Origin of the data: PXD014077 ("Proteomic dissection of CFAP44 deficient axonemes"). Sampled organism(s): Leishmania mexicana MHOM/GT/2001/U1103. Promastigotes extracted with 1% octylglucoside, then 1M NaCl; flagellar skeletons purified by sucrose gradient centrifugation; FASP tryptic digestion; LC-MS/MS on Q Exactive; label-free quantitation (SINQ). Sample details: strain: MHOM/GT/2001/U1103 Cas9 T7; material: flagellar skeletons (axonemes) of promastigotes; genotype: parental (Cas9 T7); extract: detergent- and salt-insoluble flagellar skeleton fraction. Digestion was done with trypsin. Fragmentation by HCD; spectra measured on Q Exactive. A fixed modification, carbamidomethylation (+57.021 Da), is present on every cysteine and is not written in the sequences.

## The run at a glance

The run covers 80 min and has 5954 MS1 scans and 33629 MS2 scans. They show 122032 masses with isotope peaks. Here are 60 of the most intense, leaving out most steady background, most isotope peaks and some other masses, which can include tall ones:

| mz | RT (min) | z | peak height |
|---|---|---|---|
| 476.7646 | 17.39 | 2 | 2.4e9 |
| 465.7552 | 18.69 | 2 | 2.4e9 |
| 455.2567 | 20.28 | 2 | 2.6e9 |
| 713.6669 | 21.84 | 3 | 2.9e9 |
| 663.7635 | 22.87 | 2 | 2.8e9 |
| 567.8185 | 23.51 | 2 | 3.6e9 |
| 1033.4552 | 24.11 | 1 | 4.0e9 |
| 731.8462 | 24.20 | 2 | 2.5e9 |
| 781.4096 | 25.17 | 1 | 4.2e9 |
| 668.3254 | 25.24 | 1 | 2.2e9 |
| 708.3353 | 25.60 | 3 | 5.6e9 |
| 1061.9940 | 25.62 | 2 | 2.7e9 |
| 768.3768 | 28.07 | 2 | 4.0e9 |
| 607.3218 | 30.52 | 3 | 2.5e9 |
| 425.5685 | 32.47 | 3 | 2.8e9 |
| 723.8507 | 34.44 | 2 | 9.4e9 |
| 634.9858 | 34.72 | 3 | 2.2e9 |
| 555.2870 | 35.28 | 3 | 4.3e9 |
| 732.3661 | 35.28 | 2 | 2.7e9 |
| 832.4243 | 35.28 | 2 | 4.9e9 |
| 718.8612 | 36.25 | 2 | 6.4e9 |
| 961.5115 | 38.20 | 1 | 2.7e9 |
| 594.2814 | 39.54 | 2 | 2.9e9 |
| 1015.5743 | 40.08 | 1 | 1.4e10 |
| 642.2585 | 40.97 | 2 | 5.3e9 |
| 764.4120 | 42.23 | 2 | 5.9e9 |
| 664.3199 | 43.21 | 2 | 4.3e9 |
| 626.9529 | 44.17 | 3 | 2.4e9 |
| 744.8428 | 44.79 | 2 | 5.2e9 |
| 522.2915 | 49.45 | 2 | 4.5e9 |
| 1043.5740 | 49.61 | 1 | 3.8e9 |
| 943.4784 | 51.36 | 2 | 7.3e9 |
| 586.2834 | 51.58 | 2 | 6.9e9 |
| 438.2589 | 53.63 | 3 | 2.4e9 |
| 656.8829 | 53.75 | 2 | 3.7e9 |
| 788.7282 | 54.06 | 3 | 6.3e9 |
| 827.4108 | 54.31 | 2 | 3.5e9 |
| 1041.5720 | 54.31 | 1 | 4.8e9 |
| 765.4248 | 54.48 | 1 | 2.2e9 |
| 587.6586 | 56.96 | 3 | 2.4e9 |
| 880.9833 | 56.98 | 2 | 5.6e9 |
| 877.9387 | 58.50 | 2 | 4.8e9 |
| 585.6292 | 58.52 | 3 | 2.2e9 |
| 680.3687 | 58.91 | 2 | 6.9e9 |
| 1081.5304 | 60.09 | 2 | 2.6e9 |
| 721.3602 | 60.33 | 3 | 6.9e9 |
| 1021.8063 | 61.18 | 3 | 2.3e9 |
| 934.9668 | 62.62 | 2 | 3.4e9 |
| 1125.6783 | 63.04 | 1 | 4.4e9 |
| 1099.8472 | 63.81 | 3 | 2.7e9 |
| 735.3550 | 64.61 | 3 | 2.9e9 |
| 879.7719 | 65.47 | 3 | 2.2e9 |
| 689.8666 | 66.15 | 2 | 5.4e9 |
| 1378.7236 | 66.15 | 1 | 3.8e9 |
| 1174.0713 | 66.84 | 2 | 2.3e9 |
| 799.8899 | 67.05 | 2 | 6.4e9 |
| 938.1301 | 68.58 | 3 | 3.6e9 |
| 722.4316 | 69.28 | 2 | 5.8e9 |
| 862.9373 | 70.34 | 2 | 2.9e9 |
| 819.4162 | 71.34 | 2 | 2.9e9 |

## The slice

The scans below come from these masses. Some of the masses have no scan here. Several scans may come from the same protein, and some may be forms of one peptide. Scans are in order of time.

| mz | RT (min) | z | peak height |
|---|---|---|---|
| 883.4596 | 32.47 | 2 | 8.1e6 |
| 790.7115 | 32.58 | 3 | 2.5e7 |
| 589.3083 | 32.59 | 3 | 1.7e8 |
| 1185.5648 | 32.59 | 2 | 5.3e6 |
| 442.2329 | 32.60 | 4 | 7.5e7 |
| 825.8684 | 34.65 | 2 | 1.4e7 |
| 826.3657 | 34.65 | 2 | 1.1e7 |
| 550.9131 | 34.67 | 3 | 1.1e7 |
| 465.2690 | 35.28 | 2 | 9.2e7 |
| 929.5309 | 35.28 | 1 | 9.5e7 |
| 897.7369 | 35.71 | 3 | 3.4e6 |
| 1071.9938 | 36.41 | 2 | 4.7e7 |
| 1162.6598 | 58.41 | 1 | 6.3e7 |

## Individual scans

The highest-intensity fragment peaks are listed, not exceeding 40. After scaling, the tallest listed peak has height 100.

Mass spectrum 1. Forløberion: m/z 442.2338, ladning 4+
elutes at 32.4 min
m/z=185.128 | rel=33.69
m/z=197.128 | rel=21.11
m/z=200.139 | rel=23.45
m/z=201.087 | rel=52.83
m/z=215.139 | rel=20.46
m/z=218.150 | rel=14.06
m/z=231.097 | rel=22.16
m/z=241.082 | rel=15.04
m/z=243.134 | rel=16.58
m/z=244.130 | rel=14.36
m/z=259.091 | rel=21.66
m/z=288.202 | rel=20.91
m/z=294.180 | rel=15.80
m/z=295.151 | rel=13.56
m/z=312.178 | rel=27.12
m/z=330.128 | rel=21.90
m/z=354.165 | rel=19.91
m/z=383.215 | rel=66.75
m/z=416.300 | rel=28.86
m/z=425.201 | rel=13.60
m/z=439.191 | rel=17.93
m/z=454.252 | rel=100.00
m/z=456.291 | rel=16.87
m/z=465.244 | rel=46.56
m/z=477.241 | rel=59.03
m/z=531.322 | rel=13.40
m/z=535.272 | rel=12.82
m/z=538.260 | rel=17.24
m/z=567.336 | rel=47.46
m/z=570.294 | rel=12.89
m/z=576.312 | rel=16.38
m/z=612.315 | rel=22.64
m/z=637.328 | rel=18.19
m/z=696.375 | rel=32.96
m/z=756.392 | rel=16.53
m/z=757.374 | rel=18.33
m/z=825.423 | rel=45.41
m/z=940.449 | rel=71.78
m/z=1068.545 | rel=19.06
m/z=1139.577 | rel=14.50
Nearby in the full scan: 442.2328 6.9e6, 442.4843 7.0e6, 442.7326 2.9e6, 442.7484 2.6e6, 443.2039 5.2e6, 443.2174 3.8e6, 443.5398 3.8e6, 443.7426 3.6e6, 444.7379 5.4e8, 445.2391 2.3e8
Assigned peaks: {"312.178": "y2 +HR", "383.215": "y3 +A", "454.252": "y4 +A", "567.336": "y5 +L", "696.375": "y6 +E", "825.423": "y7 +E", "940.449": "y8 +D", "1068.545": "y9 +K", "1139.577": "y10 +A", "570.294": "y10++", "185.128": "b2 +LA", "295.151": "y2-NH3", "425.201": "b4-H2O", "200.139": "internal AK", "201.087": "internal AE", "215.139": "internal EL-CO", "231.097": "internal EE-CO", "241.082": "internal EE-H2O", "243.134": "internal EL", "244.130": "internal KD", "259.091": "internal EE", "330.128": "internal AEE"}
Putative IDs:
1) LAEELAAKDEELAAHR (99%)
Protein: Flagellar attachment zone protein (LMXM_33_0680, E9B4N7)

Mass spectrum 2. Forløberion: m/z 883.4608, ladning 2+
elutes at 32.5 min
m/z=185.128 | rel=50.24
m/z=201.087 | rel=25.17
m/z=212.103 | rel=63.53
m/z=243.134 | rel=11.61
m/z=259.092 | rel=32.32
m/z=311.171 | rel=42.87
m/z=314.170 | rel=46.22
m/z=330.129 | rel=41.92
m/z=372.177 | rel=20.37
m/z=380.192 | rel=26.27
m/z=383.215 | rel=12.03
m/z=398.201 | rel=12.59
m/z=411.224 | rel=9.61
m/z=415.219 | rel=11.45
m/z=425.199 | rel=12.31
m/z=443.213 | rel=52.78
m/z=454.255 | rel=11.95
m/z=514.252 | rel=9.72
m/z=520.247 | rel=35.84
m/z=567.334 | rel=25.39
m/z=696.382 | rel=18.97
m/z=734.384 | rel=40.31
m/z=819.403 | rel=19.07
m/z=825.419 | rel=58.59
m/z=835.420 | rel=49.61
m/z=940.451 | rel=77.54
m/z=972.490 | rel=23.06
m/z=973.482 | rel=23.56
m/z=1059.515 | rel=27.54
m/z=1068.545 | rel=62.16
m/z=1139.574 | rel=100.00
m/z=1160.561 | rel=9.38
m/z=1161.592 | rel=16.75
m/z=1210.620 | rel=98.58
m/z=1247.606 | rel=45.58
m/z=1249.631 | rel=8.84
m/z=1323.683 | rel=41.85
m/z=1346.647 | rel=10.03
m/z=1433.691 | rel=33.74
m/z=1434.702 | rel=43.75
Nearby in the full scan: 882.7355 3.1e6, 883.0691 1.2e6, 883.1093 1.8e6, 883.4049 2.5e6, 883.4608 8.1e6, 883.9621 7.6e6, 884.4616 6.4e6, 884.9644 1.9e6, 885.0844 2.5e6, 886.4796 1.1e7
Same neutral mass as scan 1, in a different charge state and at about the same time. The peaks in common include that scan's y3, y4, y5, y6, y7, y8, y9 and y10.
Assigned peaks: {"383.215": "y3 +AHR", "454.255": "y4 +A", "567.334": "y5 +L", "696.382": "y6 +E", "825.419": "y7 +E", "940.451": "y8 +D", "1068.545": "y9 +K", "1139.574": "y10 +A", "1210.620": "y11 +A", "1323.683": "y12 +L", "185.128": "b2 +LA", "314.170": "b3 +E", "443.213": "b4 +E", "425.199": "b4-H2O", "415.219": "a4", "201.087": "internal AE", "243.134": "internal EL", "259.092": "internal EE", "330.129": "internal AEE", "372.177": "internal EEL"}
Putative IDs:
1) LAEELAAKDEELAAHR (99%)
Protein: Flagellar attachment zone protein (LMXM_33_0680, E9B4N7)

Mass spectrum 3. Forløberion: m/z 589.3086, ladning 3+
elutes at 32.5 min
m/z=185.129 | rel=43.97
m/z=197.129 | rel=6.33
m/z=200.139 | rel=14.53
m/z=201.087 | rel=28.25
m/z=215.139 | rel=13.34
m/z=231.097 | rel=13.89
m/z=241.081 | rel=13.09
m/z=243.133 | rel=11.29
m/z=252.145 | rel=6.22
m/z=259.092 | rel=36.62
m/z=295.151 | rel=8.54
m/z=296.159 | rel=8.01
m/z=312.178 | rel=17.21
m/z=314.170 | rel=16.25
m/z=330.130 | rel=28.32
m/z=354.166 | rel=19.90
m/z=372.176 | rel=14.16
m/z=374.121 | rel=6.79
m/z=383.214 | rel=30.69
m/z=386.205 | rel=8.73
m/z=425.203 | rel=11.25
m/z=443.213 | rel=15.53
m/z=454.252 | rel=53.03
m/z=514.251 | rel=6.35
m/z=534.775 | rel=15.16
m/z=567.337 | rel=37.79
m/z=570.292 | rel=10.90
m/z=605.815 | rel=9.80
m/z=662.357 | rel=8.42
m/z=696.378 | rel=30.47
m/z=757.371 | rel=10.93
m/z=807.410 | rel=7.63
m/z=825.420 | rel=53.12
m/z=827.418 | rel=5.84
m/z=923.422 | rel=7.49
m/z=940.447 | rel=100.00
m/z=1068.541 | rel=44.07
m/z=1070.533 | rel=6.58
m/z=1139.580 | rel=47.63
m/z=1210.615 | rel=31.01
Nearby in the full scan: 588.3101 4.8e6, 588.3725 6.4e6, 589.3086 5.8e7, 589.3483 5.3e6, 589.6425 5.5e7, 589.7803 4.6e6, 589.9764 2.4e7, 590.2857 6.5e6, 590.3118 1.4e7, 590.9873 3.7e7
The same neutral mass as scan 1, at another charge and at about the same time. The peaks in common include scan 1's y4, y5, y6, y7, y8, y9, y10 and y10++.
Assigned peaks: {"312.178": "y2 +HR", "383.214": "y3 +A", "454.252": "y4 +A", "567.337": "y5 +L", "696.378": "y6 +E", "825.420": "y7 +E", "940.447": "y8 +D", "1068.541": "y9 +K", "534.775": "y9++", "1139.580": "y10 +A", "570.292": "y10++", "1210.615": "y11 +A", "605.815": "y11++", "662.357": "y12++ +L", "185.129": "b2 +LA", "314.170": "b3 +E", "443.213": "b4 +E", "1070.533": "b10", "295.151": "y2-NH3", "807.410": "y7-H2O", "923.422": "y8-NH3", "296.159": "b3-H2O", "425.203": "b4-H2O", "200.139": "internal AK", "201.087": "internal AE", "215.139": "internal EL-CO", "231.097": "internal EE-CO", "241.081": "internal EE-H2O", "243.133": "internal EL", "259.092": "internal EE", "330.130": "internal AEE", "354.166": "internal EEL-H2O", "372.176": "internal EEL", "374.121": "internal DEE", "386.205": "internal AAKD"}
Putative IDs:
1) LAEELAAKDEELAAHR (99%)
Protein: Flagellar attachment zone protein (LMXM_33_0680, E9B4N7)

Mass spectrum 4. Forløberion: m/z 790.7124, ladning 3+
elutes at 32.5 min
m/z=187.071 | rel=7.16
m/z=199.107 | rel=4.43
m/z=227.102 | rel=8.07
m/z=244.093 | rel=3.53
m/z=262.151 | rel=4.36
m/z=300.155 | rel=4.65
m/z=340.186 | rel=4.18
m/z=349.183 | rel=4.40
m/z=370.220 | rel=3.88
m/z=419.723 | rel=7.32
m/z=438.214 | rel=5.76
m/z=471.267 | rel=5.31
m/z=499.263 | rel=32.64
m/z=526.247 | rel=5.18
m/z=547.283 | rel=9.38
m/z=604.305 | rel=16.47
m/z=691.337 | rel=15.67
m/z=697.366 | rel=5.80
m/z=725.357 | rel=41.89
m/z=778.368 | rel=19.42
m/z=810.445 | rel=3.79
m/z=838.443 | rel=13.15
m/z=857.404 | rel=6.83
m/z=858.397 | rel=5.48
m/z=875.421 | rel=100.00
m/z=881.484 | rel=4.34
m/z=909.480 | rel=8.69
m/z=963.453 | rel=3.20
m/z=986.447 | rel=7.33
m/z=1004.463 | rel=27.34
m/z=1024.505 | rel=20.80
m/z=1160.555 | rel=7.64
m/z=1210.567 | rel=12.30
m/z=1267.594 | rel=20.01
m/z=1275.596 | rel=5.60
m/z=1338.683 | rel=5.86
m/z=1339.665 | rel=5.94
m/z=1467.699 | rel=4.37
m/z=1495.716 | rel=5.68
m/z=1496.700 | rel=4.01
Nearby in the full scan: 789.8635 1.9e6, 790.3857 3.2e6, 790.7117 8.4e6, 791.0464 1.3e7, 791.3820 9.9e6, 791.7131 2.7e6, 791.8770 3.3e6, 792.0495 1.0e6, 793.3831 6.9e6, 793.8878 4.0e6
Assigned peaks: {"262.151": "y2 +SR", "349.183": "y3 +S", "547.283": "y5 +PT", "604.305": "y6 +G", "691.337": "y7 +S", "778.368": "y8 +S", "875.421": "y9 +P", "438.214": "y9++", "1004.463": "y10 +E", "1160.555": "y12 +GV", "370.220": "b4", "499.263": "b5 +E", "725.357": "b7 +PE", "838.443": "b8 +L", "419.723": "b8++", "909.480": "b9 +A", "1024.505": "b10 +D", "1210.567": "b12 +AD", "1267.594": "b13 +G", "857.404": "y9-H2O", "858.397": "y9-NH3", "986.447": "y10-H2O", "471.267": "a5", "697.366": "a7", "810.445": "a8", "881.484": "a9", "187.071": "internal AD", "199.107": "internal PT", "227.102": "internal EP", "244.093": "internal ADG", "300.155": "internal LAD", "340.186": "internal PEL", "526.247": "internal PELAD"}
Putative IDs:
1) ARAAEPELADADGVEPSSGPTSSR (99%)
Protein: Flagellar attachment zone protein (LMXM_33_0680, E9B4N7)

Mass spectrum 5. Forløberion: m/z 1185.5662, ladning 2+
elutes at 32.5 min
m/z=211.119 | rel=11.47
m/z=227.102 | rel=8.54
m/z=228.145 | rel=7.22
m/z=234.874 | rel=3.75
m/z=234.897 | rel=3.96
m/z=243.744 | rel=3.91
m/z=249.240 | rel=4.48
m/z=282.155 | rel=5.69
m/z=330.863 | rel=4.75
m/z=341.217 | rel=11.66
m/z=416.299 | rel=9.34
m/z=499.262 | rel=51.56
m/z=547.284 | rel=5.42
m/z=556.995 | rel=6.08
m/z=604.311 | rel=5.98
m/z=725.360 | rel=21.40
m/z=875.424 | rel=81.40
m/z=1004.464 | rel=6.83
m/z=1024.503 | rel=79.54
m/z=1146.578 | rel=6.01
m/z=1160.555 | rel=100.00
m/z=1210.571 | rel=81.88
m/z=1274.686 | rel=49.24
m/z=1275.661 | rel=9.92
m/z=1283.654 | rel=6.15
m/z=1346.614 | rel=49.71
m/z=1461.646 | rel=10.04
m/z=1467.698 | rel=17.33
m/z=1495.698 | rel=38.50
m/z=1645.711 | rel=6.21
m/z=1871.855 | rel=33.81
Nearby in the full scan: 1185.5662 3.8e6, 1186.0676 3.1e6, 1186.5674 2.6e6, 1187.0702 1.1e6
Same neutral mass as scan 4, in a different charge state and at about the same time. Shared peaks include scan 4's b7, b10, b12, y5, y6, y9, y10 and y12.
Assigned peaks: {"547.284": "y5", "604.311": "y6 +G", "875.424": "y9 +PSS", "1004.464": "y10 +E", "1160.555": "y12 +GV", "1346.614": "y14 +AD", "1461.646": "y15 +D", "1871.855": "y19", "228.145": "b2 +AR", "499.262": "b5 +AAE", "725.360": "b7 +PE", "1024.503": "b10 +LAD", "1210.571": "b12 +AD", "1495.698": "b15 +GVE", "211.119": "b2-NH3", "282.155": "b3-NH3", "227.102": "internal EP"}
Putative IDs:
1) ARAAEPELADADGVEPSSGPTSSR (90%)
Protein: Flagellar attachment zone protein (LMXM_33_0680, E9B4N7)

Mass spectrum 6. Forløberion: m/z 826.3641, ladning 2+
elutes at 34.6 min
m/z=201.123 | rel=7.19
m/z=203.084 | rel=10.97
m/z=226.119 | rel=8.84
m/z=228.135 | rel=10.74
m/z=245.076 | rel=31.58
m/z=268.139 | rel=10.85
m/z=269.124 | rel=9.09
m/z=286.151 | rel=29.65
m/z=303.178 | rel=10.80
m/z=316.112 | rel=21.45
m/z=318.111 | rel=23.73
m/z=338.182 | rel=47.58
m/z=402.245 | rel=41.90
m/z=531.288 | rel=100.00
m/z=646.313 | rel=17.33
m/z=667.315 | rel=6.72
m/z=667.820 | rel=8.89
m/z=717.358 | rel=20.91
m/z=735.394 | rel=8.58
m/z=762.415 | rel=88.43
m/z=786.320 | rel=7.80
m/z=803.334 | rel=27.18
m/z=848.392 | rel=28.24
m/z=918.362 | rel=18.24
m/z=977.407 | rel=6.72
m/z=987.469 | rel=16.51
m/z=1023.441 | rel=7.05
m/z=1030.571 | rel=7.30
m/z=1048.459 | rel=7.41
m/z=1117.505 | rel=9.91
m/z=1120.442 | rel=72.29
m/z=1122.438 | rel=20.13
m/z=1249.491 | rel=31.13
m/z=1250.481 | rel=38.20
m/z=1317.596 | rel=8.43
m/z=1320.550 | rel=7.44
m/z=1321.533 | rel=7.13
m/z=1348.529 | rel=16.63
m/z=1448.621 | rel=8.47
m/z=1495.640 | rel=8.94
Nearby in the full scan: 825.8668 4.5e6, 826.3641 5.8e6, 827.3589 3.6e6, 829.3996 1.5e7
Assigned peaks: {"303.178": "y2 +QR", "402.245": "y3 +V", "531.288": "y4 +E", "646.313": "y5 +D", "717.358": "y6 +A", "848.392": "y7 +M", "667.315": "y11++", "203.084": "b2 +AM", "318.111": "b3 +D", "803.334": "b7", "1120.442": "b10 +MAD", "1249.491": "b11 +E", "286.151": "y2-NH3", "987.469": "y8-NH3", "228.135": "internal VQ", "245.076": "internal DE", "316.112": "internal DEA", "667.820": "y11++ isotope"}
Putative IDs:
1) AMDEAERMADEVQR picked at isotope +1 (99%)
Protein: Flagellar attachment zone protein (LMXM_33_0680, E9B4N7)

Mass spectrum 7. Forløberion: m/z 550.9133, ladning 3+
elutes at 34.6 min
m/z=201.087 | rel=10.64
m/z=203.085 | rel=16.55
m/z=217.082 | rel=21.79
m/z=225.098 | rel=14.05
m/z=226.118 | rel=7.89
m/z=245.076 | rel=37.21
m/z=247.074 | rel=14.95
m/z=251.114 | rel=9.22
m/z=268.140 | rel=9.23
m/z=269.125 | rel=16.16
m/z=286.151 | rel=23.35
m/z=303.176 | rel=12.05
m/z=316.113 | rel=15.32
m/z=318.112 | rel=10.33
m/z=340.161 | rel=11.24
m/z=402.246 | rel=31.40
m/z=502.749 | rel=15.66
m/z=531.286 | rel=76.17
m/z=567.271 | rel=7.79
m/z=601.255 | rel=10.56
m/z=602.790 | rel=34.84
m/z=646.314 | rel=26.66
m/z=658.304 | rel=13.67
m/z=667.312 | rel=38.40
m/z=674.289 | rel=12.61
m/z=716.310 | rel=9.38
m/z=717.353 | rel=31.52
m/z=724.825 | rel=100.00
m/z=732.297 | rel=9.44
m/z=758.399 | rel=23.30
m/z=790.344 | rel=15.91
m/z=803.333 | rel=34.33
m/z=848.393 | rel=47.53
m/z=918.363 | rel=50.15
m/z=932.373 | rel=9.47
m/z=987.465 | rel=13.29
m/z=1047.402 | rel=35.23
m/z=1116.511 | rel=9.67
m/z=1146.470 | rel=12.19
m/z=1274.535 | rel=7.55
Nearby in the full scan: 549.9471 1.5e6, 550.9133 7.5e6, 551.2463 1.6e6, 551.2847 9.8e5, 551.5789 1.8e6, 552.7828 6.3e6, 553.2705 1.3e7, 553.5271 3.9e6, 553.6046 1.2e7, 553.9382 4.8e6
Assigned peaks: {"303.176": "y2 +QR", "402.246": "y3 +V", "531.286": "y4 +E", "646.314": "y5 +D", "717.353": "y6 +A", "848.393": "y7 +M", "502.749": "y8++ +R", "567.271": "y9++ +E", "602.790": "y10++ +A", "667.312": "y11++ +E", "724.825": "y12++ +D", "790.344": "y13++ +M", "203.085": "b2 +AM", "318.112": "b3 +D", "803.333": "b7", "286.151": "y2-NH3", "987.465": "y8-NH3", "1116.511": "y9-NH3", "658.304": "y11-H2O++", "716.310": "y12-NH3++", "201.087": "internal EA", "217.082": "internal DE-CO", "245.076": "internal DE", "247.074": "internal MD", "316.113": "internal DEA"}
Putative IDs:
1) AMDEAERMADEVQR (99%)
Protein: Flagellar attachment zone protein (LMXM_33_0680, E9B4N7)

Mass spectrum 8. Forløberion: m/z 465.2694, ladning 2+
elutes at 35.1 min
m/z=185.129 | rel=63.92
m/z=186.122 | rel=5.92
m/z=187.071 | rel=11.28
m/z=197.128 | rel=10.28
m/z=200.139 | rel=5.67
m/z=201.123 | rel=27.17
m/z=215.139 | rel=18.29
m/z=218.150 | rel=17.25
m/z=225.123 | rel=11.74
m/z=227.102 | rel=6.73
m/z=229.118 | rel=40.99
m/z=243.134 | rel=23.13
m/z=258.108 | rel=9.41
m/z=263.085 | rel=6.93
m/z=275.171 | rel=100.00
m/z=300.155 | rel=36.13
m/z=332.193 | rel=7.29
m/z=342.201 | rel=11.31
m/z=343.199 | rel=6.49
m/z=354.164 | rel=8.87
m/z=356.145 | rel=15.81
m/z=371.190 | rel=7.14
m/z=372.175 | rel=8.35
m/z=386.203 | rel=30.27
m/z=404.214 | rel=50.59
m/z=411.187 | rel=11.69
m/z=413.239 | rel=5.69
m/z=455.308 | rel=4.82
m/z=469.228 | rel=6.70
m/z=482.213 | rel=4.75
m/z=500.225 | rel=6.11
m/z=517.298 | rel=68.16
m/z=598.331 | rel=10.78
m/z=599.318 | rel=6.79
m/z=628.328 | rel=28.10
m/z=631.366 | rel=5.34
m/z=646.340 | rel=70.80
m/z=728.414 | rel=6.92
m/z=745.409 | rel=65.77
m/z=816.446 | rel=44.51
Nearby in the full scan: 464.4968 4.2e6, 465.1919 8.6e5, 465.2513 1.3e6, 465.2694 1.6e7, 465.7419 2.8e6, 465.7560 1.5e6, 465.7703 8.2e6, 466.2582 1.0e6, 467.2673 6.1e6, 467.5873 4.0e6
Assigned peaks: {"218.150": "y2 +AK", "275.171": "y3 +G", "404.214": "y4 +E", "517.298": "y5 +L", "646.340": "y6 +E", "745.409": "y7 +V", "816.446": "y8 +A", "185.129": "b2 +LA", "413.239": "b4 +VE", "200.139": "y2-H2O", "201.123": "y2-NH3", "386.203": "y4-H2O", "628.328": "y6-H2O", "187.071": "internal EG", "215.139": "internal EL-CO", "225.123": "internal EL-H2O", "229.118": "internal VE", "243.134": "internal EL", "258.108": "internal EGA", "300.155": "internal AVE", "342.201": "internal VEL", "354.164": "internal ELE-H2O", "371.190": "internal LEGA", "372.175": "internal ELE"}
Putative IDs:
1) LAVELEGAK (99%)
Protein: Flagellar attachment zone protein (LMXM_33_0680, E9B4N7)

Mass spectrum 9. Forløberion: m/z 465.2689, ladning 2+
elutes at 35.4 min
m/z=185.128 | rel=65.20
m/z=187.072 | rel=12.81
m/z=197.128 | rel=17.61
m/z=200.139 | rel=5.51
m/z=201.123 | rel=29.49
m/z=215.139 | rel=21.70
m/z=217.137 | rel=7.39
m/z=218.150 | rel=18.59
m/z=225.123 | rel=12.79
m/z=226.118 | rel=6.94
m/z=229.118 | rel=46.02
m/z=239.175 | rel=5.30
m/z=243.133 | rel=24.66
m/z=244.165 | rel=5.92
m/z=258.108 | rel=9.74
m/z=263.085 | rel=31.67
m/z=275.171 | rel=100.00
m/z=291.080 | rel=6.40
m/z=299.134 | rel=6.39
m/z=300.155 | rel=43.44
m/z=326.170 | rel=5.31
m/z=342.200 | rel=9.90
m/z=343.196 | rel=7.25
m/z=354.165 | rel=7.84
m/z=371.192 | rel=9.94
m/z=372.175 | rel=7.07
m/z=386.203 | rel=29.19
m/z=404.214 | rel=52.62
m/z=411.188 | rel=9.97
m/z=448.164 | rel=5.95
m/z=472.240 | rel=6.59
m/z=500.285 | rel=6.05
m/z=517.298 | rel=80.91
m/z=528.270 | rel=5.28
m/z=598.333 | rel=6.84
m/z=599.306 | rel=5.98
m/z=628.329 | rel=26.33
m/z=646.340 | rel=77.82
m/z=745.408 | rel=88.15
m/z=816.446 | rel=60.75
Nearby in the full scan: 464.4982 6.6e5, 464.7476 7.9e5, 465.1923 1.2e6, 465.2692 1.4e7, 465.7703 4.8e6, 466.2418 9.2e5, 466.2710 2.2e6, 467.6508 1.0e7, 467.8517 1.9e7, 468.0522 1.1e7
Same precursor as scan 8 and at about the same time. Shared peaks include scan 8's b2, y2, y3, y4, y5, y6, y7 and y8.
Assigned peaks: {"218.150": "y2 +AK", "275.171": "y3 +G", "404.214": "y4 +E", "517.298": "y5 +L", "646.340": "y6 +E", "745.408": "y7 +V", "816.446": "y8 +A", "185.128": "b2 +LA", "200.139": "y2-H2O", "201.123": "y2-NH3", "386.203": "y4-H2O", "628.329": "y6-H2O", "187.072": "internal EG", "215.139": "internal EL-CO", "225.123": "internal EL-H2O", "229.118": "internal VE", "243.133": "internal EL", "258.108": "internal EGA", "300.155": "internal AVE", "342.200": "internal VEL", "354.165": "internal ELE-H2O", "371.192": "internal LEGA", "372.175": "internal ELE"}
Putative IDs:
1) LAVELEGAK (99%)
Protein: Flagellar attachment zone protein (LMXM_33_0680, E9B4N7)

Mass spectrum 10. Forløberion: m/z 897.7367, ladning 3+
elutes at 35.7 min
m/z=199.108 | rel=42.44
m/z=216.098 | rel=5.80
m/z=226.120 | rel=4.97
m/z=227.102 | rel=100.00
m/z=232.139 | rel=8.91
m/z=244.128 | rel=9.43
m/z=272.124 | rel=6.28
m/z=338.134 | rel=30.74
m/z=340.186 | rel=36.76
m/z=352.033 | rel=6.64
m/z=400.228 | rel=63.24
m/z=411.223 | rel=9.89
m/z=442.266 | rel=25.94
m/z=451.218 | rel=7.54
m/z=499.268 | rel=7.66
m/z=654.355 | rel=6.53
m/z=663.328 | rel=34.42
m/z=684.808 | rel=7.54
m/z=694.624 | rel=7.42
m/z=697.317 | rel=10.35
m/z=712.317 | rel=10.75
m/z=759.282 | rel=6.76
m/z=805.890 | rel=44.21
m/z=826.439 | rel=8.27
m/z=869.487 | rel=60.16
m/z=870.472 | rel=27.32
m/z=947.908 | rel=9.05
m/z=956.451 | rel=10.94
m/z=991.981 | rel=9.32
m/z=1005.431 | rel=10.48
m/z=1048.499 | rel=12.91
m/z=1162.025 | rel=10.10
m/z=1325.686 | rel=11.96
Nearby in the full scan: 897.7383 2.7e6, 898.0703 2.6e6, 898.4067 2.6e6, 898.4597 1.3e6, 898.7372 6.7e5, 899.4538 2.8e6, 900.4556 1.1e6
Assigned peaks: {"232.139": "y2 +GR", "400.228": "y4 +PA", "712.317": "y14++", "947.908": "y19++", "1005.431": "y20++ +D", "1162.025": "y23++ +ELA", "272.124": "b3 +AAE", "499.268": "y10-H3PO4++", "663.328": "y14-H3PO4++", "805.890": "y17-H3PO4++", "956.451": "y20-H3PO4++", "1048.499": "y22-H3PO4++", "244.128": "a3", "226.120": "internal PAG", "340.186": "internal PEL", "411.223": "internal PELA"}
Putative IDs:
1) AAEPELADADGVEPSSGPTSSRS(+79.97)PAGR (55%)
2) AAEPELADADGVEPSSGPTSS(+79.97)RSPAGR (10%)
3) AAEPELADADGVEPSSGPTS(+79.97)SRSPAGR (5%)
4) AAEPELADADGVEPS(+79.97)SGPTSSRSPAGR (5%)
Protein: Flagellar attachment zone protein (LMXM_33_0680, E9B4N7), if the peptide is right

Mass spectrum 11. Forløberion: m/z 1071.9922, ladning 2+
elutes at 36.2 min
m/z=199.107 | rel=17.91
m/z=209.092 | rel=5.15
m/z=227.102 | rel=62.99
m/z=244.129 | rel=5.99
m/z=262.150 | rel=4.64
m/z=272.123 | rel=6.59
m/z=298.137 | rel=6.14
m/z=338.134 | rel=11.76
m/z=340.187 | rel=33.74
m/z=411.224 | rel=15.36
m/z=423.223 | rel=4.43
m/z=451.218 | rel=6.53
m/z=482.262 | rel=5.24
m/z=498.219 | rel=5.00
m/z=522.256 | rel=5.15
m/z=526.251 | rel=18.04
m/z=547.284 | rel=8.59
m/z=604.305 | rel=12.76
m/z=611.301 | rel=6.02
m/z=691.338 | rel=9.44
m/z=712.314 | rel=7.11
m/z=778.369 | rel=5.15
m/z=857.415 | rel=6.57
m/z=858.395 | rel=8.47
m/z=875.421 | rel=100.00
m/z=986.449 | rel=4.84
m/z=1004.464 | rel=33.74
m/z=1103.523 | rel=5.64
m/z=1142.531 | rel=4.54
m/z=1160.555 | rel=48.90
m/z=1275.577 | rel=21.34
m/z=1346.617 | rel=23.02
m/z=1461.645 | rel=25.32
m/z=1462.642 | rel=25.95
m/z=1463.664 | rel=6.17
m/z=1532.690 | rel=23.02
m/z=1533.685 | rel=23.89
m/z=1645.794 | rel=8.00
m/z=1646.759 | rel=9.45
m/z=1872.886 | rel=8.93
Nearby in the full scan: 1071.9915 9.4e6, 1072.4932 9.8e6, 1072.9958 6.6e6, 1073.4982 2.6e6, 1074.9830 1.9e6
Compared with scan 4, this peptide measures about 227.15 Da lighter. The peaks in common include that scan's y2, y5, y6, y7, y8, y9, y10 and y12. Shifted by that mass: scan 4's b5 to 272.123 (b3 here), b7 to 498.219 (b5 here), b8 to 611.301 (b6 here).
Assigned peaks: {"262.150": "y2 +SR", "547.284": "y5 +PTS", "604.305": "y6 +G", "691.338": "y7 +S", "778.369": "y8 +S", "875.421": "y9 +P", "1004.464": "y10 +E", "1103.523": "y11 +V", "1160.555": "y12 +G", "1275.577": "y13 +D", "1346.617": "y14 +A", "1461.645": "y15 +D", "1532.690": "y16 +A", "272.123": "b3 +AAE", "498.219": "b5 +PE", "611.301": "b6 +L", "857.415": "y9-H2O", "858.395": "y9-NH3", "986.449": "y10-H2O", "1142.531": "y12-H2O", "244.129": "a3", "199.107": "internal PT", "209.092": "internal EP-H2O", "227.102": "internal EP", "298.137": "internal AEP", "340.187": "internal PEL", "411.224": "internal PELA", "526.251": "internal PELAD", "1462.642": "y15 isotope", "1533.685": "y16 isotope"}
Putative IDs:
1) AAEPELADADGVEPSSGPTSSR (99%)
Protein: Flagellar attachment zone protein (LMXM_33_0680, E9B4N7)

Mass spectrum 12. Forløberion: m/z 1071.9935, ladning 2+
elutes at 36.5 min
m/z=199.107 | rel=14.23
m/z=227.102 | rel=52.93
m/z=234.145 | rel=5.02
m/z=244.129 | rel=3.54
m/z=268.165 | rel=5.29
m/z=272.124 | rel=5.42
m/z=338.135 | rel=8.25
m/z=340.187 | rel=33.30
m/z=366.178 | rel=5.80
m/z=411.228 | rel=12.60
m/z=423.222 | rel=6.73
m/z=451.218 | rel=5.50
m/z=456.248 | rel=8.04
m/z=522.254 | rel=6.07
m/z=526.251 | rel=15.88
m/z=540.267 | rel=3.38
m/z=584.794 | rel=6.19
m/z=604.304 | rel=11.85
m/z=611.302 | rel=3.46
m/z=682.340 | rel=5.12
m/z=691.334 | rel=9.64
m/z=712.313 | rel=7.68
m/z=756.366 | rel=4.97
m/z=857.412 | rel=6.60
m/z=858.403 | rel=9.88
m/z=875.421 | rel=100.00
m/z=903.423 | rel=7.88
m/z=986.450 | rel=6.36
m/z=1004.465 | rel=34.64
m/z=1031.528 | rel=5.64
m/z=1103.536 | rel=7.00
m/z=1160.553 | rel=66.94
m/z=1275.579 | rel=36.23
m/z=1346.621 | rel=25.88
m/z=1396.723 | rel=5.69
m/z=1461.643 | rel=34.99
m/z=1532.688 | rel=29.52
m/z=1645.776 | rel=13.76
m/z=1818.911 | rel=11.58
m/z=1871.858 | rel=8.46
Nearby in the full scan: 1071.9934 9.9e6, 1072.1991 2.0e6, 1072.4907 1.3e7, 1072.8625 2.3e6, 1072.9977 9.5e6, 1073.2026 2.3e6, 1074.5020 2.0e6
The same precursor as scan 11 and at about the same time. Shared peaks include scan 11's y9, y10, y11, y12, y13, y14, y15 and y16.
Assigned peaks: {"604.304": "y6", "691.334": "y7 +S", "875.421": "y9 +PS", "1004.465": "y10 +E", "1103.536": "y11 +V", "1160.553": "y12 +G", "1275.579": "y13 +D", "1346.621": "y14 +A", "1461.643": "y15 +D", "1532.688": "y16 +A", "1645.776": "y17 +L", "1871.858": "y19 +PE", "272.124": "b3 +AAE", "611.302": "b6 +PEL", "682.340": "b7 +A", "857.412": "y9-H2O", "858.403": "y9-NH3", "986.450": "y10-H2O", "244.129": "a3", "199.107": "internal PT", "227.102": "internal EP", "340.187": "internal PEL", "526.251": "internal PELAD"}
Putative IDs:
1) AAEPELADADGVEPSSGPTSSR (99%)
Protein: Flagellar attachment zone protein (LMXM_33_0680, E9B4N7)

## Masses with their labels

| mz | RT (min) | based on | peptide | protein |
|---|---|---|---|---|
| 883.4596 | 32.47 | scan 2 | LAEELAAKDEELAAHR | Flagellar attachment zone protein (E9B4N7) |
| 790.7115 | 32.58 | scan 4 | ARAAEPELADADGVEPSSGPTSSR | Flagellar attachment zone protein (E9B4N7) |
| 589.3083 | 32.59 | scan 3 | LAEELAAKDEELAAHR | Flagellar attachment zone protein (E9B4N7) |
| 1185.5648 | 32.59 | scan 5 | ARAAEPELADADGVEPSSGPTSSR | Flagellar attachment zone protein (E9B4N7) |
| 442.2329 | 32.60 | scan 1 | LAEELAAKDEELAAHR | Flagellar attachment zone protein (E9B4N7) |
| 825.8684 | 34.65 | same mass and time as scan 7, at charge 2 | AMDEAERMADEVQR | Flagellar attachment zone protein (E9B4N7) |
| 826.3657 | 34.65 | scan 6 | AMDEAERMADEVQR picked at isotope +1 | Flagellar attachment zone protein (E9B4N7) |
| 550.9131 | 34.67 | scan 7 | AMDEAERMADEVQR | Flagellar attachment zone protein (E9B4N7) |
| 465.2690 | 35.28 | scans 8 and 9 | LAVELEGAK | Flagellar attachment zone protein (E9B4N7) |
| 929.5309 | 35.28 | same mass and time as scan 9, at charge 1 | LAVELEGAK | Flagellar attachment zone protein (E9B4N7) |
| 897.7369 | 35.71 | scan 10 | AAEPELADADGVEPSSGPTSSRS(+79.97)PAGR (uncertain) | Flagellar attachment zone protein (E9B4N7), if the peptide is right |
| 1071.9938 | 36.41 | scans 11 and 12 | AAEPELADADGVEPSSGPTSSR | Flagellar attachment zone protein (E9B4N7) |
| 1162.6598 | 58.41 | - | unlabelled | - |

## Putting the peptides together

- Scans 1, 2, 3, 4, 5, 6, 7, 8, 9, 11 and 12: 5 peptides of Flagellar attachment zone protein (LMXM_33_0680, E9B4N7). These scans cover residues 332-355, 416-438 and 444-459 of its 1124 residues. Scan 10 may belong here too.